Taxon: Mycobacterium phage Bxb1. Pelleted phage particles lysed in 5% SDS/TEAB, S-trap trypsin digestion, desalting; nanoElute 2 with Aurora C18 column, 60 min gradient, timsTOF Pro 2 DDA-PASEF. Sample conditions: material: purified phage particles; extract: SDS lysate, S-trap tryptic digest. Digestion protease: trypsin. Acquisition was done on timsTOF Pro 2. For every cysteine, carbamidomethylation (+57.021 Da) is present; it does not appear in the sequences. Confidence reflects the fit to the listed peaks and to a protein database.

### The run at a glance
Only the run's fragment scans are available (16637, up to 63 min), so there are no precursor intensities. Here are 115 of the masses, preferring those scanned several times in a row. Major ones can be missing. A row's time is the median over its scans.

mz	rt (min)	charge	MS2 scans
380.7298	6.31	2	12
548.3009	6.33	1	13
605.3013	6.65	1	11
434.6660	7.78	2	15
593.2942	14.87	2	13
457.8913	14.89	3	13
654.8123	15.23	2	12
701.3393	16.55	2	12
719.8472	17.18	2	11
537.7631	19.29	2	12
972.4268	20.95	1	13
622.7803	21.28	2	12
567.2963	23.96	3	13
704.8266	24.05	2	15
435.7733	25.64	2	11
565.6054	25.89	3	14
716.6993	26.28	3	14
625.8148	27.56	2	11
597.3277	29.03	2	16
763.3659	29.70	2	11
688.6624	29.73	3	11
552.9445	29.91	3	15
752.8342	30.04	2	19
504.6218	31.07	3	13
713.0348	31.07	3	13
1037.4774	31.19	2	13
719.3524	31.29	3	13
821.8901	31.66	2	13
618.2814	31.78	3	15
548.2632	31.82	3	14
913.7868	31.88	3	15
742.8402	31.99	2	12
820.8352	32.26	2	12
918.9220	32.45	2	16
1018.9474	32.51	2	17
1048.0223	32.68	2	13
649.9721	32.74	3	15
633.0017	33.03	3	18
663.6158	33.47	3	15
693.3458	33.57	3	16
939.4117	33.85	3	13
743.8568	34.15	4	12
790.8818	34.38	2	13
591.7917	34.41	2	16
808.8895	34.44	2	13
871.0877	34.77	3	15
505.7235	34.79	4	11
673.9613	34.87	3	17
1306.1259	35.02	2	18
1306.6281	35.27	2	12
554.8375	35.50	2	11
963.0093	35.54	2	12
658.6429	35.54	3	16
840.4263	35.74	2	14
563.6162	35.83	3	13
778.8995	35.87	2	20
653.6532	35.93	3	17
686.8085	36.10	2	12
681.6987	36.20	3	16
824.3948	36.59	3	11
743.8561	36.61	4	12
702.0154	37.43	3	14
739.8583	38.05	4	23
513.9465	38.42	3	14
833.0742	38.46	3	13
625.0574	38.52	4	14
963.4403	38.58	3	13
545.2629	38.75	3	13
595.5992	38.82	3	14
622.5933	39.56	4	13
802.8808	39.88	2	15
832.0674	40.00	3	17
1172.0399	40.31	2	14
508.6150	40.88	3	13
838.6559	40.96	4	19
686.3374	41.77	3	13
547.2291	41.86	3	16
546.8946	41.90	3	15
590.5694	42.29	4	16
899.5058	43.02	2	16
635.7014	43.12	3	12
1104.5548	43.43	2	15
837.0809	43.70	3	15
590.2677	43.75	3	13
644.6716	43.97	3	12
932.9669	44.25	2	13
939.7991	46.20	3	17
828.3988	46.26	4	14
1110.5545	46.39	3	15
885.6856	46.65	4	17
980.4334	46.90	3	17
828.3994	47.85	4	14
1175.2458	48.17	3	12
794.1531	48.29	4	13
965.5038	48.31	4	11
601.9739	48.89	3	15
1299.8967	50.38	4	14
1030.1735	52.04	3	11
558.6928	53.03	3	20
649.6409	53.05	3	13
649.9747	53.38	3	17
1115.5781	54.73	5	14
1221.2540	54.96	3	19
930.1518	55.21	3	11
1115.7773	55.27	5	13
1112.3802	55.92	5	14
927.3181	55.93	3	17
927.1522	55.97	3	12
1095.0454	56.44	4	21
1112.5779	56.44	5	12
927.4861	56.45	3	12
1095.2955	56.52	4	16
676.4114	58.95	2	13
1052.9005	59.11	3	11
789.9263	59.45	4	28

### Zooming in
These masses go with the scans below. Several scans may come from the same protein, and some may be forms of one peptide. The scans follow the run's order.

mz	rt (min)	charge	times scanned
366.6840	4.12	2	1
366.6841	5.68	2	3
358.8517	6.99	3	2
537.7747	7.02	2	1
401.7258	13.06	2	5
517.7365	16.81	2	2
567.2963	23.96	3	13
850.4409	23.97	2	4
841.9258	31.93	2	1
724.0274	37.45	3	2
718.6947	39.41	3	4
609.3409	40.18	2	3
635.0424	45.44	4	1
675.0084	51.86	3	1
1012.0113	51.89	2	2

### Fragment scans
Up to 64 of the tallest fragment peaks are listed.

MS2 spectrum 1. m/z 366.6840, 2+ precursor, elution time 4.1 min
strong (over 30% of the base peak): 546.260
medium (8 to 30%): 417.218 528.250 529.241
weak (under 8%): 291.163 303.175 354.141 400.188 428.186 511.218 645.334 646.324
Fragment matches:
* 303.175 = y3
* 400.188 = y4-17
* 417.218 = y4
* 528.250 = y5-18
* 529.241 = y5-17
* 546.260 = y5
* 645.334 = y6
Candidates:
1. SVENAGR 99%

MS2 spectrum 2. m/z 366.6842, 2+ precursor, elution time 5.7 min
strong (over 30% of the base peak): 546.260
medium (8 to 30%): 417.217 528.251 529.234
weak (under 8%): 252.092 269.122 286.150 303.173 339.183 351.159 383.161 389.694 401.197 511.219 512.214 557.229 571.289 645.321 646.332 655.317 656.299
Same precursor as scan 1, but 2 min later. The peaks in common include scan 1's y3, y4, y5 and y6.
Fragment matches:
* 286.150 = y3-17
* 303.173 = y3
* 417.217 = y4
* 528.251 = y5-18
* 529.234 = y5-17
* 546.260 = y5
* 645.321 = y6
Candidates:
1. SVENAGR 99%

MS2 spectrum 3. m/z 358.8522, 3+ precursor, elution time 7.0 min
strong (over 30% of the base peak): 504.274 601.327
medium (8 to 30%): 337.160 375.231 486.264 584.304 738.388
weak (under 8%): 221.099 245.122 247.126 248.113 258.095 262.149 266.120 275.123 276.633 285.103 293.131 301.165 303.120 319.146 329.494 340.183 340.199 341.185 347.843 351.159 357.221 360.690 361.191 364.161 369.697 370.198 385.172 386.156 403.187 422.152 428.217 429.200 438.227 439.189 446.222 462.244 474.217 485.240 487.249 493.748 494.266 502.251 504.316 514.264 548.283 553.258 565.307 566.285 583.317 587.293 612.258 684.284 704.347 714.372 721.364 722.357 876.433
Fragment matches:
* 245.122 = y2-17
* 262.149 = y2
* 275.123 = internal HH
* 301.165 = y5^2+
* 319.146 = b3-18
* 337.160 = b3
* 340.183 = internal PEL
* 357.221 = y3-18
* 360.690 = y6-18^2+
* 364.161 = internal HPE
* 369.697 = y6^2+
* 375.231 = y3
* 438.227 = y7^2+
* 446.222 = a4
* 474.217 = b4
* 486.264 = y4-18
* 487.249 = y4-17
* 493.748 = y8-17^2+
* 502.251 = y8^2+
* 504.274 = y4
* 553.258 = b5-18
* 583.317 = y5-18
* 584.304 = y5-17
* 601.327 = y5
* 721.364 = y6-17
* 738.388 = y6
Candidates:
1. AQHHPELSR 99%

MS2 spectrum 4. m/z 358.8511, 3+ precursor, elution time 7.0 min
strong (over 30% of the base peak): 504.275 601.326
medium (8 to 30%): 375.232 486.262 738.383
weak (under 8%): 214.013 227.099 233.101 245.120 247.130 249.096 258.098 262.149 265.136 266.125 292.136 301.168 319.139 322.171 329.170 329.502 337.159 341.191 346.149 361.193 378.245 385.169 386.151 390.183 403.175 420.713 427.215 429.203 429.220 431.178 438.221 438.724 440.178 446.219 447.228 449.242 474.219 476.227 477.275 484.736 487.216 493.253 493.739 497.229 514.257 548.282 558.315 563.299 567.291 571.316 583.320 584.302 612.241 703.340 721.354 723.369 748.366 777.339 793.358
The same precursor as scan 3 and at about the same time. Shared peaks include that scan's b4, y2, y3, y4, y5, y5^2+, y6 and y7^2+.
Fragment matches:
* 227.099 = internal PE
* 245.120 = y2-17
* 262.149 = y2
* 266.125 = internal QH
* 301.168 = y5^2+
* 337.159 = b3
* 375.232 = y3
* 427.215 = internal PELS
* 429.220 = y7-18^2+
* 438.221 = y7^2+
* 474.219 = b4
* 486.262 = y4-18
* 493.253 = y8-18^2+
* 493.739 = y8-17^2+
* 504.275 = y4
* 583.320 = y5-18
* 584.302 = y5-17
* 601.326 = y5
* 721.354 = y6-17
* 738.383 = y6
Candidates:
1. AQHHPELSR 99%

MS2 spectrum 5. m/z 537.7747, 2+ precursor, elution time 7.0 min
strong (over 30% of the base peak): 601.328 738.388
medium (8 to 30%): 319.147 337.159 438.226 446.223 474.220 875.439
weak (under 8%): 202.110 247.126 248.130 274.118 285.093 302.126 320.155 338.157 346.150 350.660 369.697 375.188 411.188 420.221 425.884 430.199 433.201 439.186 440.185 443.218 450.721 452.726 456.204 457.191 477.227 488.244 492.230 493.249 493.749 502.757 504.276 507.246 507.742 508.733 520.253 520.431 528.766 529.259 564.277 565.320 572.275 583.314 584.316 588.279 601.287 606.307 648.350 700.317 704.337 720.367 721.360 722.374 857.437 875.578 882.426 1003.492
Same neutral mass as scan 3, in a different charge state and at about the same time. The peaks in common include scan 3's b3, b4, y4, y5, y6, y6^2+ and y7^2+.
Fragment matches:
* 319.147 = b3-18
* 337.159 = b3
* 350.660 = b6^2+
* 369.697 = y6^2+
* 438.226 = y7^2+
* 446.223 = a4
* 450.721 = b8^2+
* 456.204 = b4-18
* 457.191 = b4-17
* 474.220 = b4
* 493.249 = y8-18^2+
* 493.749 = y8-17^2+
* 504.276 = y4
* 528.766 = p-18^2+
* 529.259 = p-17^2+
* 583.314 = y5-18
* 601.328 = y5
* 700.317 = b6
* 720.367 = y6-18
* 721.360 = y6-17
* 738.388 = y6
* 857.437 = y7-18
* 875.439 = y7
* 882.426 = b8-18
* 1003.492 = y8
Candidates:
1. AQHHPELSR 99%

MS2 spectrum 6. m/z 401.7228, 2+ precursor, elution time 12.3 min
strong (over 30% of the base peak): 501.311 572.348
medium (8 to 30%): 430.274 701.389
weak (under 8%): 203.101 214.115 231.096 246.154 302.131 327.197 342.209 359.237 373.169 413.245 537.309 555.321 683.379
Fragment matches:
* 203.101 = a2
* 231.096 = b2
* 246.154 = y2
* 302.131 = b3
* 342.209 = y3-17
* 359.237 = y3
* 373.169 = b4
* 413.245 = y4-17
* 430.274 = y4
* 501.311 = y5
* 555.321 = y6-17
* 572.348 = y6
* 683.379 = y7-18
* 701.389 = y7
Candidates:
1. TEAAALAR 99%

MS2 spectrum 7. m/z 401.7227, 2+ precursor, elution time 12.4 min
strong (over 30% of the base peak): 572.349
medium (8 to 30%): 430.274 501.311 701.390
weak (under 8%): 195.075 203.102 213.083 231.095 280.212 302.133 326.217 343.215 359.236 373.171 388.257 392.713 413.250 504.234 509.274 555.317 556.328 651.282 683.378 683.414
Same precursor as scan 6 and at about the same time. Shared peaks include that scan's b2, b3, b4, y3, y4, y5, y6 and y7.
Fragment matches:
* 203.102 = a2
* 213.083 = b2-18
* 231.095 = b2
* 302.133 = b3
* 359.236 = y3
* 373.171 = b4
* 392.713 = p-18^2+
* 413.250 = y4-17
* 430.274 = y4
* 501.311 = y5
* 555.317 = y6-17
* 572.349 = y6
* 683.378 = y7-18
* 701.390 = y7
Candidates:
1. TEAAALAR 99%

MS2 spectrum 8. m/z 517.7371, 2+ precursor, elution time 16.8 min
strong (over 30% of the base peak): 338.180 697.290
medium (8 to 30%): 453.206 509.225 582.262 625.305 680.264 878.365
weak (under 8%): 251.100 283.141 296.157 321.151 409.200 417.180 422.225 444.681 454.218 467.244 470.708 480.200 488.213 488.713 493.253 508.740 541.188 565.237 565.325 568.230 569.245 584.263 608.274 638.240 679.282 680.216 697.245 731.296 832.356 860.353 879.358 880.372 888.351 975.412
Fragment matches:
* 321.151 = y2-17
* 338.180 = y2
* 453.206 = y3
* 467.244 = b3
* 509.225 = p-17^2+
* 541.188 = internal FYDD
* 565.237 = b4-17
* 568.230 = y4
* 582.262 = b4
* 679.282 = b5-18
* 680.264 = b5-17
* 697.290 = b5
* 731.296 = y5
* 832.356 = a6
* 860.353 = b6
* 878.365 = y6
Candidates:
1. RFYDDYR 99%

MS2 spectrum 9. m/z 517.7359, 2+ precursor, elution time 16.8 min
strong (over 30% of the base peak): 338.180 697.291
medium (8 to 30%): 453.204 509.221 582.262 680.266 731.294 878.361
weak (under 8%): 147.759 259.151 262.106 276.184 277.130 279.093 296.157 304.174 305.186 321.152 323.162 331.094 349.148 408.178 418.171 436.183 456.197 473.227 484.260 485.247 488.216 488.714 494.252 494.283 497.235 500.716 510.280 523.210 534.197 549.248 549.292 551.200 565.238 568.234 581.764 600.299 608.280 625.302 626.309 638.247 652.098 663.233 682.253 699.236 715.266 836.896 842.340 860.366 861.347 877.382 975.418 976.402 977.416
Same precursor as scan 8 and at about the same time. Shared peaks include scan 8's b4, b5, y2, y3, y4, y5 and y6.
Fragment matches:
* 276.184 = a2
* 279.093 = internal YD
* 304.174 = b2
* 321.152 = y2-17
* 338.180 = y2
* 349.148 = b5^2+
* 436.183 = y3-17
* 453.204 = y3
* 509.221 = p-17^2+
* 551.200 = y4-17
* 565.238 = b4-17
* 568.234 = y4
* 582.262 = b4
* 680.266 = b5-17
* 697.291 = b5
* 731.294 = y5
* 842.340 = b6-18
* 861.347 = y6-17
* 878.361 = y6
Candidates:
1. RFYDDYR 99%

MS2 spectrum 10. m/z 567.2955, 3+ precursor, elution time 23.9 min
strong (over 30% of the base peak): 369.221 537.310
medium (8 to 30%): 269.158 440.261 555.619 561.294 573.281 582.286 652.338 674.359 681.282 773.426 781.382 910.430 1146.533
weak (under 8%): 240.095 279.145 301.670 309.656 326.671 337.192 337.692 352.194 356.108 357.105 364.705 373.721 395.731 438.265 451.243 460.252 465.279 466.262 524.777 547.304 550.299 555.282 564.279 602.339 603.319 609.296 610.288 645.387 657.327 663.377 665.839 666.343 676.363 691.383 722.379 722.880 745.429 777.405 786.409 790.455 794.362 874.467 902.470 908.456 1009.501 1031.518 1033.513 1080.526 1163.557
Fragment matches:
* 240.095 = b2-17
* 269.158 = y5^2+
* 301.670 = b5-18^2+
* 326.671 = y6^2+
* 337.192 = b6-18^2+
* 352.194 = b3-18
* 369.221 = y3
* 395.731 = b7^2+
* 440.261 = y4
* 451.243 = b8-18^2+
* 460.252 = b8^2+
* 465.279 = b4-18
* 466.262 = b4-17
* 524.777 = b9^2+
* 537.310 = y5
* 561.294 = p-18^3+
* 573.281 = b10-18^2+
* 582.286 = b10^2+
* 602.339 = b5-18
* 603.319 = b5-17
* 609.296 = y11^2+
* 652.338 = y6
* 657.327 = b12-18^2+
* 665.839 = y12^2+
* 666.343 = y12^2+ isotope
* 674.359 = b6-17
* 691.383 = b6
* 722.379 = y13^2+
* 722.880 = y13^2+ isotope
* 773.426 = b7-17
* 777.405 = y14-18^2+
* 781.382 = y7
* 786.409 = y14^2+
* 790.455 = b7
* 902.470 = b8-17
* 910.430 = y8
* 1009.501 = y9
* 1031.518 = b9-17
* 1080.526 = y10
* 1146.533 = b10-17
* 1163.557 = b10
Candidates:
1. QQIIHAVEEDPAPPR 99%

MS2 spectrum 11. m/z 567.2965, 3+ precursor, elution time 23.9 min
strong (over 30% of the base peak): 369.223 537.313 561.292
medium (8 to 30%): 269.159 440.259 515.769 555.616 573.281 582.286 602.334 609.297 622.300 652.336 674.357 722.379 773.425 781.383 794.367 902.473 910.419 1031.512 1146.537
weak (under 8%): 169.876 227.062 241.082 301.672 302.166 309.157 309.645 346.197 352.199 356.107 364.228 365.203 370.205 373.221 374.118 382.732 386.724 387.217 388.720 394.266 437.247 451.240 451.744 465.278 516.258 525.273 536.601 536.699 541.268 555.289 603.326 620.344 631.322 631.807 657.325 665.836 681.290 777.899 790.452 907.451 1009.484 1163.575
The same precursor as scan 10 and at about the same time. Recurring here: scan 10's y5^2+, y6, y7, y8, y9, y11^2+, y12^2+ and y13^2+.
Fragment matches:
* 269.159 = y5^2+
* 301.672 = b5-18^2+
* 302.166 = b5-17^2+
* 346.197 = b6^2+
* 352.199 = b3-18
* 356.107 = internal EED-18
* 369.223 = y3
* 370.205 = b3
* 374.118 = internal EED
* 386.724 = b7-18^2+
* 387.217 = b7-17^2+
* 440.259 = y4
* 451.240 = b8-18^2+
* 451.744 = b8-17^2+
* 465.278 = b4-18
* 515.769 = b9-18^2+
* 516.258 = b9-17^2+
* 537.313 = y5
* 561.292 = p-18^3+
* 573.281 = b10-18^2+
* 582.286 = b10^2+
* 602.334 = b5-18
* 603.326 = b5-17
* 609.297 = y11^2+
* 620.344 = b5
* 622.300 = b11-17^2+
* 652.336 = y6
* 657.325 = b12-18^2+
* 665.836 = y12^2+
* 674.357 = b6-17
* 722.379 = y13^2+
* 773.425 = b7-17
* 777.899 = y14-17^2+
* 781.383 = y7
* 790.452 = b7
* 902.473 = b8-17
* 910.419 = y8
* 1009.484 = y9
* 1031.512 = b9-17
* 1146.537 = b10-17
* 1163.575 = b10
Candidates:
1. QQIIHAVEEDPAPPR 99%

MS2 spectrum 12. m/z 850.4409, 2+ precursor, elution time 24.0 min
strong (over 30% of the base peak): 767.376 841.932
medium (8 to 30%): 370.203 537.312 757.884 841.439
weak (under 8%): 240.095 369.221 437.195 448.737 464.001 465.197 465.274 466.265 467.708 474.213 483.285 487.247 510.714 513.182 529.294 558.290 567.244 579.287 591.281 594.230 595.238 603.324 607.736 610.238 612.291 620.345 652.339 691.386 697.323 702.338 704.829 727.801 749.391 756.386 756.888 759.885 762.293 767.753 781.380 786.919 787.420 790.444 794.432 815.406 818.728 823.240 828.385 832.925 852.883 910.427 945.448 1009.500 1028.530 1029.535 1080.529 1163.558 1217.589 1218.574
The same neutral mass as scan 11, at another charge and at about the same time. Recurring here: that scan's b7, b10, y3, y5, y6, y7, y8 and y9.
Fragment matches:
* 240.095 = b2-17
* 369.221 = y3
* 370.203 = b3
* 465.274 = b4-18
* 466.265 = b4-17
* 483.285 = b4
* 537.312 = y5
* 603.324 = b5-17
* 620.345 = b5
* 652.339 = y6
* 691.386 = b6
* 781.380 = y7
* 790.444 = b7
* 841.439 = p-18^2+
* 841.932 = p-17^2+
* 910.427 = y8
* 1009.500 = y9
* 1080.529 = y10
* 1163.558 = b10
* 1217.589 = y11
Candidates:
1. QQIIHAVEEDPAPPR 99%

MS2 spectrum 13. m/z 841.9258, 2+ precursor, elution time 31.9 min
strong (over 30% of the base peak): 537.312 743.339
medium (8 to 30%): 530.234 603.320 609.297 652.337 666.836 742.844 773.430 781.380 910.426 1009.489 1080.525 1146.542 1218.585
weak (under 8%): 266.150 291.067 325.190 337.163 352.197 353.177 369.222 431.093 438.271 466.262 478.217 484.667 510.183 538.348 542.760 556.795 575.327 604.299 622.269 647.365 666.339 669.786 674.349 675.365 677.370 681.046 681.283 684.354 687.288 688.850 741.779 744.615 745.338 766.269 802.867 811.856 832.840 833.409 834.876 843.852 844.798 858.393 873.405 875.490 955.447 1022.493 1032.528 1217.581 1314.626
Against scan 10, the neutral mass is about 17.03 Da lighter. Recurring here: scan 10's y3, y5, y6, y7, y8, y9, y10 and y11^2+. Shifted by that mass: scan 10's b6 to 674.349, b7 to 773.430, b10 to 1146.542.
Fragment matches:
* 266.150 = internal PAP
* 352.197 = y3-17
* 353.177 = b3
* 369.222 = y3
* 438.271 = a4
* 466.262 = b4
* 537.312 = y5
* 575.327 = a5
* 603.320 = b5
* 609.297 = y11^2+
* 652.337 = y6
* 674.349 = b6
* 773.430 = b7
* 781.380 = y7
* 833.409 = p-17^2+
* 910.426 = y8
* 1009.489 = y9
* 1080.525 = y10
* 1146.542 = b10
* 1217.581 = y11
* 1314.626 = b12
Candidates:
1. (pyro)-QQIIHAVEEDPAPPR 99%

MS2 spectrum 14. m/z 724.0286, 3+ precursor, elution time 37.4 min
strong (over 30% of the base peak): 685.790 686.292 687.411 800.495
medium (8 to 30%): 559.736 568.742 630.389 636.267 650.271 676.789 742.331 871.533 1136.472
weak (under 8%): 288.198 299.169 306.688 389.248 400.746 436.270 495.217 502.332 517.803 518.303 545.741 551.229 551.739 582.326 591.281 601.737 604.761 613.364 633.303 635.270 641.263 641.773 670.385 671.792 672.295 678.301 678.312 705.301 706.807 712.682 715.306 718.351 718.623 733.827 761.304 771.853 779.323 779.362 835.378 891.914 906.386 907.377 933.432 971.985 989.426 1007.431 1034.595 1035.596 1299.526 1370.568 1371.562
Fragment matches:
* 288.198 = y2
* 299.169 = internal LGQ
* 389.248 = y3
* 400.746 = y7^2+
* 436.270 = y8^2+
* 495.217 = b9-18^2+
* 502.332 = y4
* 517.803 = y9^2+
* 518.303 = y9^2+ isotope
* 559.736 = b10-18^2+
* 568.742 = b10^2+
* 582.326 = y10^2+
* 591.281 = b5
* 613.364 = y5-17
* 630.389 = y5
* 641.263 = b11-18^2+
* 650.271 = b11^2+
* 670.385 = y6-17
* 676.789 = b12-18^2+
* 685.790 = b12^2+
* 686.292 = b12^2+ isotope
* 687.411 = y6
* 718.351 = p-17^3+
* 742.331 = b13^2+
* 800.495 = y7
* 871.533 = y8
* 906.386 = b8
* 933.432 = b17-17^2+
* 989.426 = b9-18
* 1007.431 = b9
* 1034.595 = y9
* 1035.596 = y9 isotope
* 1136.472 = b10
* 1299.526 = b11
* 1370.568 = b12
* 1371.562 = b12 isotope
Candidates:
1. VEM(ox)SKEDATEYALGQLTLR 99%

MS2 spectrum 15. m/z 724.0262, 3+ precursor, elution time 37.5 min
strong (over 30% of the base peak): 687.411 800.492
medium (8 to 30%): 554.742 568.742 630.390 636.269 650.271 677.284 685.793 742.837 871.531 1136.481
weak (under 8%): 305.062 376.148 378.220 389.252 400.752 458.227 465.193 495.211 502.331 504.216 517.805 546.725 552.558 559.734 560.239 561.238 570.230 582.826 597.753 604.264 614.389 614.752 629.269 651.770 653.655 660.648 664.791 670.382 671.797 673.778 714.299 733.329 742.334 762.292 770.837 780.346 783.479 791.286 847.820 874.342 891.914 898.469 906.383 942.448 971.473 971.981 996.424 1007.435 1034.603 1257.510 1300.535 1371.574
The same precursor as scan 14 and at about the same time. The peaks in common include that scan's y4, y5, y6, y7, y7^2+, y8, y9 and y9^2+.
Fragment matches:
* 376.148 = b3
* 389.252 = y3
* 400.752 = y7^2+
* 465.193 = internal ATEY
* 495.211 = b9-18^2+
* 502.331 = y4
* 504.216 = b9^2+
* 517.805 = y9^2+
* 559.734 = b10-18^2+
* 560.239 = b10-17^2+
* 568.742 = b10^2+
* 630.390 = y5
* 650.271 = b11^2+
* 670.382 = y6-17
* 677.284 = b12-17^2+
* 685.793 = b12^2+
* 687.411 = y6
* 733.329 = b13-18^2+
* 742.334 = b13^2+
* 770.837 = b14^2+
* 783.479 = y7-17
* 800.492 = y7
* 871.531 = y8
* 906.383 = b8
* 971.473 = y17^2+
* 971.981 = y17^2+ isotope
* 1007.435 = b9
* 1034.603 = y9
* 1136.481 = b10
Candidates:
1. VEM(ox)SKEDATEYALGQLTLR 99%

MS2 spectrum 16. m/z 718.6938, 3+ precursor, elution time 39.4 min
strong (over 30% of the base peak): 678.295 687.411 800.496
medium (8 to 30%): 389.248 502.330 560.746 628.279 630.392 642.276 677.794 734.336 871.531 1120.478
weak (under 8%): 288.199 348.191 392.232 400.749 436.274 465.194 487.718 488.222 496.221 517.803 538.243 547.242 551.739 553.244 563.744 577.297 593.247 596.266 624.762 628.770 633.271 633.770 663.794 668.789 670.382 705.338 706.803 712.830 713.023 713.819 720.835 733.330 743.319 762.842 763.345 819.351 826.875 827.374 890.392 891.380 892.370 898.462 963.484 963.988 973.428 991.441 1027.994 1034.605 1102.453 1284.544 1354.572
Relative to scan 15, this peptide measures about 16.00 Da lighter. Recurring here: scan 15's y4, y5, y6, y7, y7^2+, y8, y9 and y9^2+. Shifted by that mass, divided by the ion's charge: that scan's b8 to 890.392, b9 to 991.441, b9^2+ to 496.221, b10 to 1120.478, b10^2+ to 560.746.
Fragment matches:
* 288.199 = y2
* 348.191 = internal YAL
* 389.248 = y3
* 400.749 = y7^2+
* 436.274 = y8^2+
* 465.194 = internal ATEY
* 487.718 = b9-17^2+
* 488.222 = b9-17^2+ isotope
* 496.221 = b9^2+
* 502.330 = y4
* 517.803 = y9^2+
* 551.739 = b10-18^2+
* 560.746 = b10^2+
* 630.392 = y5
* 633.271 = b11-18^2+
* 633.770 = b11-17^2+
* 642.276 = b11^2+
* 668.789 = b12-18^2+
* 670.382 = y6-17
* 677.794 = b12^2+
* 678.295 = b12^2+ isotope
* 687.411 = y6
* 713.023 = p-17^3+
* 734.336 = b13^2+
* 762.842 = b14^2+
* 800.496 = y7
* 819.351 = b7
* 826.875 = b15^2+
* 827.374 = b15^2+ isotope
* 871.531 = y8
* 890.392 = b8
* 963.484 = y17^2+
* 963.988 = y17^2+ isotope
* 973.428 = b9-18
* 991.441 = b9
* 1027.994 = y18^2+
* 1034.605 = y9
* 1102.453 = b10-18
* 1120.478 = b10
* 1354.572 = b12
Candidates:
1. VEMSKEDATEYALGQLTLR 99%

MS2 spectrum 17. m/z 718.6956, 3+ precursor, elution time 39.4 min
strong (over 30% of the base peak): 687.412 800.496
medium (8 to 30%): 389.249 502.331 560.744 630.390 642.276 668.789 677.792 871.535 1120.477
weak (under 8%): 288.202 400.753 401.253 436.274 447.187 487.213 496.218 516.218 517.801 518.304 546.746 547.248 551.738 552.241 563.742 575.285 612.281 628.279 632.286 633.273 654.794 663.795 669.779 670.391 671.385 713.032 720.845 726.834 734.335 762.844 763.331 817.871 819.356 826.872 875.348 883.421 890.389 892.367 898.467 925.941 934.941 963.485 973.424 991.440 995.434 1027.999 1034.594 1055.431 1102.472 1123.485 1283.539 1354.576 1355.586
Same precursor as scan 16 and at about the same time. Recurring here: that scan's y7, y7^2+, y8, y8^2+, y9, y9^2+, y17^2+ and y18^2+.
Fragment matches:
* 288.202 = y2
* 389.249 = y3
* 400.753 = y7^2+
* 436.274 = y8^2+
* 447.187 = b4
* 487.213 = b9-18^2+
* 496.218 = b9^2+
* 502.331 = y4
* 517.801 = y9^2+
* 518.304 = y9^2+ isotope
* 551.738 = b10-18^2+
* 552.241 = b10-18^2+ isotope
* 560.744 = b10^2+
* 575.285 = b5
* 630.390 = y5
* 633.273 = b11-18^2+
* 642.276 = b11^2+
* 668.789 = b12-18^2+
* 670.391 = y6-17
* 677.792 = b12^2+
* 687.412 = y6
* 734.335 = b13^2+
* 762.844 = b14^2+
* 800.496 = y7
* 817.871 = b15-18^2+
* 819.356 = b7
* 826.872 = b15^2+
* 871.535 = y8
* 883.421 = b16^2+
* 890.389 = b8
* 963.485 = y17^2+
* 973.424 = b9-18
* 991.440 = b9
* 1027.999 = y18^2+
* 1034.594 = y9
* 1102.472 = b10-18
* 1120.477 = b10
* 1283.539 = b11
* 1354.576 = b12
Candidates:
1. VEMSKEDATEYALGQLTLR 99%

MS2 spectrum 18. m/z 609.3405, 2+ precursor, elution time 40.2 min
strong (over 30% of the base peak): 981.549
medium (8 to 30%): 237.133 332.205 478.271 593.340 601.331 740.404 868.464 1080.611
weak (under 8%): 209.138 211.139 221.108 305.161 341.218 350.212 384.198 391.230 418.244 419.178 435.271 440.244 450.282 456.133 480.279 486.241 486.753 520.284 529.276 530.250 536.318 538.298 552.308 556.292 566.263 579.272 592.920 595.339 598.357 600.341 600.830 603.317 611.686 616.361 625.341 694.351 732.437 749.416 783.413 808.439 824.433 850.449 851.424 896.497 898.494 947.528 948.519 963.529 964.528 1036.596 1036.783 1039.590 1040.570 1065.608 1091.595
Fragment matches:
* 209.138 = a2
* 237.133 = b2
* 305.161 = y2-17
* 332.205 = b3-18
* 341.218 = internal VLQ
* 418.244 = y3-17
* 435.271 = y3
* 440.244 = b8-17^2+
* 450.282 = a4
* 478.271 = b4
* 536.318 = y4
* 593.340 = y5
* 600.341 = p-18^2+
* 600.830 = p-17^2+
* 601.331 = p-17^2+ isotope
* 625.341 = b5
* 740.404 = y6
* 783.413 = b7
* 850.449 = y7-18
* 868.464 = y7
* 896.497 = b8
* 963.529 = y8-18
* 964.528 = y8-17
* 981.549 = y8
* 1080.611 = y9
Candidates:
1. HVLQFGTLFR 99%

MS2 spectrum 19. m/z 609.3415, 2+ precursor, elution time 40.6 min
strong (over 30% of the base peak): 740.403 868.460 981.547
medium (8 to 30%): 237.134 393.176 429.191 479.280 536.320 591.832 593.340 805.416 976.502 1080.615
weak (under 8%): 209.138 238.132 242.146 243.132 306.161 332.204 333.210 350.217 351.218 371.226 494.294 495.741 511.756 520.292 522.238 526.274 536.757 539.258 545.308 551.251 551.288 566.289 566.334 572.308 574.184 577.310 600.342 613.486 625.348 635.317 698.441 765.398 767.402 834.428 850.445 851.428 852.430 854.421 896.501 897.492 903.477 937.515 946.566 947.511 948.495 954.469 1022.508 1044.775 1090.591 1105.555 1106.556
Same precursor as scan 18 and at about the same time. The peaks in common include that scan's b5, b8, y4, y5, y6, y7, y8 and y9.
Fragment matches:
* 209.138 = a2
* 237.134 = b2
* 332.204 = b3-18
* 350.217 = b3
* 536.320 = y4
* 593.340 = y5
* 600.342 = p-18^2+
* 625.348 = b5
* 740.403 = y6
* 765.398 = b7-18
* 850.445 = y7-18
* 851.428 = y7-17
* 868.460 = y7
* 896.501 = b8
* 981.547 = y8
* 1080.615 = y9
Candidates:
1. HVLQFGTLFR 99%

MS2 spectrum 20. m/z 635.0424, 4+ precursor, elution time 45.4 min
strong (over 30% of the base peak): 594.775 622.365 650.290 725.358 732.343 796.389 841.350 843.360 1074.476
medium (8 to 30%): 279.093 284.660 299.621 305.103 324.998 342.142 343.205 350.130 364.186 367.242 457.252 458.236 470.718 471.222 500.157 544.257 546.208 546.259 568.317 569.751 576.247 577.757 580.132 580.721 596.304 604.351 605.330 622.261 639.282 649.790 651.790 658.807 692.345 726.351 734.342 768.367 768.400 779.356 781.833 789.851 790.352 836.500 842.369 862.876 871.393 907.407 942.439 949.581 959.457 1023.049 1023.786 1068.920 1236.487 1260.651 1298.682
Fragment matches:
* 343.205 = y3
* 367.242 = internal RPL
* 458.236 = y4
* 470.718 = y8^2+
* 471.222 = b8-18^2+
* 544.257 = y9^2+
* 568.317 = a5
* 594.775 = y10^2+
* 596.304 = b5
* 649.790 = y11-18^2+
* 650.290 = b16^3+
* 658.807 = y11^2+
* 725.358 = b6
* 732.343 = y12^2+
* 768.400 = a7
* 779.356 = b7-17
* 789.851 = y13^2+
* 790.352 = b13-18^2+
* 796.389 = b7
* 841.350 = y7
* 862.876 = y14-17^2+
* 871.393 = y14^2+
* 942.439 = b8-17
* 959.457 = b8
* 1074.476 = b9
Candidates:
1. NDRPLEAYDFQTFVHDMDPAR 99%

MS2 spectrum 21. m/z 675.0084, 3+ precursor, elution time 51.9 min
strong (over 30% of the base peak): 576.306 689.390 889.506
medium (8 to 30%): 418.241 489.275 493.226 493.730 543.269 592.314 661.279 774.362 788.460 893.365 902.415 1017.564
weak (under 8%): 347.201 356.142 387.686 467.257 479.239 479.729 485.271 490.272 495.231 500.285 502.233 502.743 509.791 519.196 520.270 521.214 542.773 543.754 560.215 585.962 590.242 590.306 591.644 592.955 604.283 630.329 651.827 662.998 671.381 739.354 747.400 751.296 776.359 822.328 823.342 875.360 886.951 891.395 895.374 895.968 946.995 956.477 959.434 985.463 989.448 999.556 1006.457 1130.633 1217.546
Fragment matches:
* 347.201 = y3
* 356.142 = internal PEE
* 418.241 = y4
* 489.275 = y5
* 500.285 = y10-18^2+
* 576.306 = y6
* 590.242 = internal PEEYA
* 661.279 = internal PEEYAA
* 671.381 = y7-18
* 689.390 = y7
* 751.296 = b6
* 788.460 = y8
* 822.328 = b7
* 875.360 = b8-18
* 886.951 = y17-18^2+
* 889.506 = y9
* 893.365 = b8
* 895.968 = y17^2+
* 999.556 = y10-18
* 1006.457 = b9
* 1017.564 = y10
* 1130.633 = y11
* 1217.546 = b11-18
Candidates:
1. MTPEEYAALQTVISAATAR 99%

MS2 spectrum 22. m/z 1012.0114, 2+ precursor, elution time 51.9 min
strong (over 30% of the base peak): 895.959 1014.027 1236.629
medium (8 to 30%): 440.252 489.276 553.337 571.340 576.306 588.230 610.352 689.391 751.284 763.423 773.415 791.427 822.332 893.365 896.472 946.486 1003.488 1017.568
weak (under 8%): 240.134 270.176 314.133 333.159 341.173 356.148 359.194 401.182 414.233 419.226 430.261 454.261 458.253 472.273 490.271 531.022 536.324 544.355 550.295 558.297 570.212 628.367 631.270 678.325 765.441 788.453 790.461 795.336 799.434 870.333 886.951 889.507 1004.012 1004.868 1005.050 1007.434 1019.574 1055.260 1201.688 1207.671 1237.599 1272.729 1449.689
Same neutral mass as scan 21, in a different charge state and at about the same time. Recurring here: that scan's b8, y5, y6, y7, y8, y9, y10 and y17^2+.
Fragment matches:
* 414.233 = internal ALQT
* 419.226 = internal YAAL
* 489.276 = y5
* 558.297 = y6-18
* 570.212 = b5-18
* 576.306 = y6
* 588.230 = b5
* 689.391 = y7
* 751.284 = b6
* 788.453 = y8
* 822.332 = b7
* 886.951 = y17-18^2+
* 889.507 = y9
* 893.365 = b8
* 895.959 = y17^2+
* 946.486 = y18^2+
* 1003.488 = p-17^2+
* 1017.568 = y10
* 1201.688 = y12
* 1272.729 = y13
Candidates:
1. MTPEEYAALQTVISAATAR 99%

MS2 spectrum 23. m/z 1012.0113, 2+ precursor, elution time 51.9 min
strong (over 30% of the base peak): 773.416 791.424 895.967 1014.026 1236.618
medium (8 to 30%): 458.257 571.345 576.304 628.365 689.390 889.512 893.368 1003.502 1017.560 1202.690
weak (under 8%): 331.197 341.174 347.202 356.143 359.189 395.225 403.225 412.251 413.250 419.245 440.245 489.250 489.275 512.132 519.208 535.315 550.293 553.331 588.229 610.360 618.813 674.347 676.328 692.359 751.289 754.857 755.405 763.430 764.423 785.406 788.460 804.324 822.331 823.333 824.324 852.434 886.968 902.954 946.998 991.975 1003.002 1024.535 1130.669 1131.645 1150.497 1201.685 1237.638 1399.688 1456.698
Same precursor as scan 22 and at about the same time. Recurring here: that scan's y5, y6, y7, y8, y9, y10, y12 and y17^2+.
Fragment matches:
* 347.202 = y3
* 356.143 = internal PEE
* 489.275 = y5
* 519.208 = internal PEEY
* 576.304 = y6
* 588.229 = b5
* 689.390 = y7
* 751.289 = b6
* 788.460 = y8
* 804.324 = b7-18
* 822.331 = b7
* 886.968 = y17-18^2+
* 889.512 = y9
* 893.368 = b8
* 895.967 = y17^2+
* 1003.002 = p-18^2+
* 1003.502 = p-17^2+
* 1017.560 = y10
* 1201.685 = y12
Candidates:
1. MTPEEYAALQTVISAATAR 99%

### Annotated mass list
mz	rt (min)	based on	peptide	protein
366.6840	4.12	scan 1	SVENAGR	Capsid maturation protease (Q9B0A9)
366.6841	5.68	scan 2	SVENAGR	Capsid maturation protease (Q9B0A9)
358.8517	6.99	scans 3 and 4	AQHHPELSR	Capsid maturation protease (Q9B0A9)
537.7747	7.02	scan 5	AQHHPELSR	Capsid maturation protease (Q9B0A9)
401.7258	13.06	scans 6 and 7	TEAAALAR	Capsid maturation protease (Q9B0A9)
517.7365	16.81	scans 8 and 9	RFYDDYR	Capsid maturation protease (Q9B0A9)
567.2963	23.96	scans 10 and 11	QQIIHAVEEDPAPPR	Capsid maturation protease (Q9B0A9)
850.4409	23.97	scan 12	QQIIHAVEEDPAPPR	Capsid maturation protease (Q9B0A9)
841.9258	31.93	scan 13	(pyro)-QQIIHAVEEDPAPPR	Capsid maturation protease (Q9B0A9)
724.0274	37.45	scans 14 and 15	VEM(ox)SKEDATEYALGQLTLR	Capsid maturation protease (Q9B0A9)
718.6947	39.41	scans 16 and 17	VEMSKEDATEYALGQLTLR	Capsid maturation protease (Q9B0A9)
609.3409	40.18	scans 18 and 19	HVLQFGTLFR	Capsid maturation protease (Q9B0A9)
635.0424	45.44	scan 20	NDRPLEAYDFQTFVHDMDPAR	Capsid maturation protease (Q9B0A9)
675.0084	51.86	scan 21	MTPEEYAALQTVISAATAR	Capsid maturation protease (Q9B0A9)
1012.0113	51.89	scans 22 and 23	MTPEEYAALQTVISAATAR	Capsid maturation protease (Q9B0A9)

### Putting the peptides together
- Scans 1, 2, 3, 4, 5, 6, 7, 8, 9, 10, 11, 12, 13, 14, 15, 16, 17, 18, 19, 20, 21, 22 and 23: 9 peptides of Capsid maturation protease (12, Q9B0A9). These scans cover residues 1-29, 54-117 and 121-142 of its 294 residues.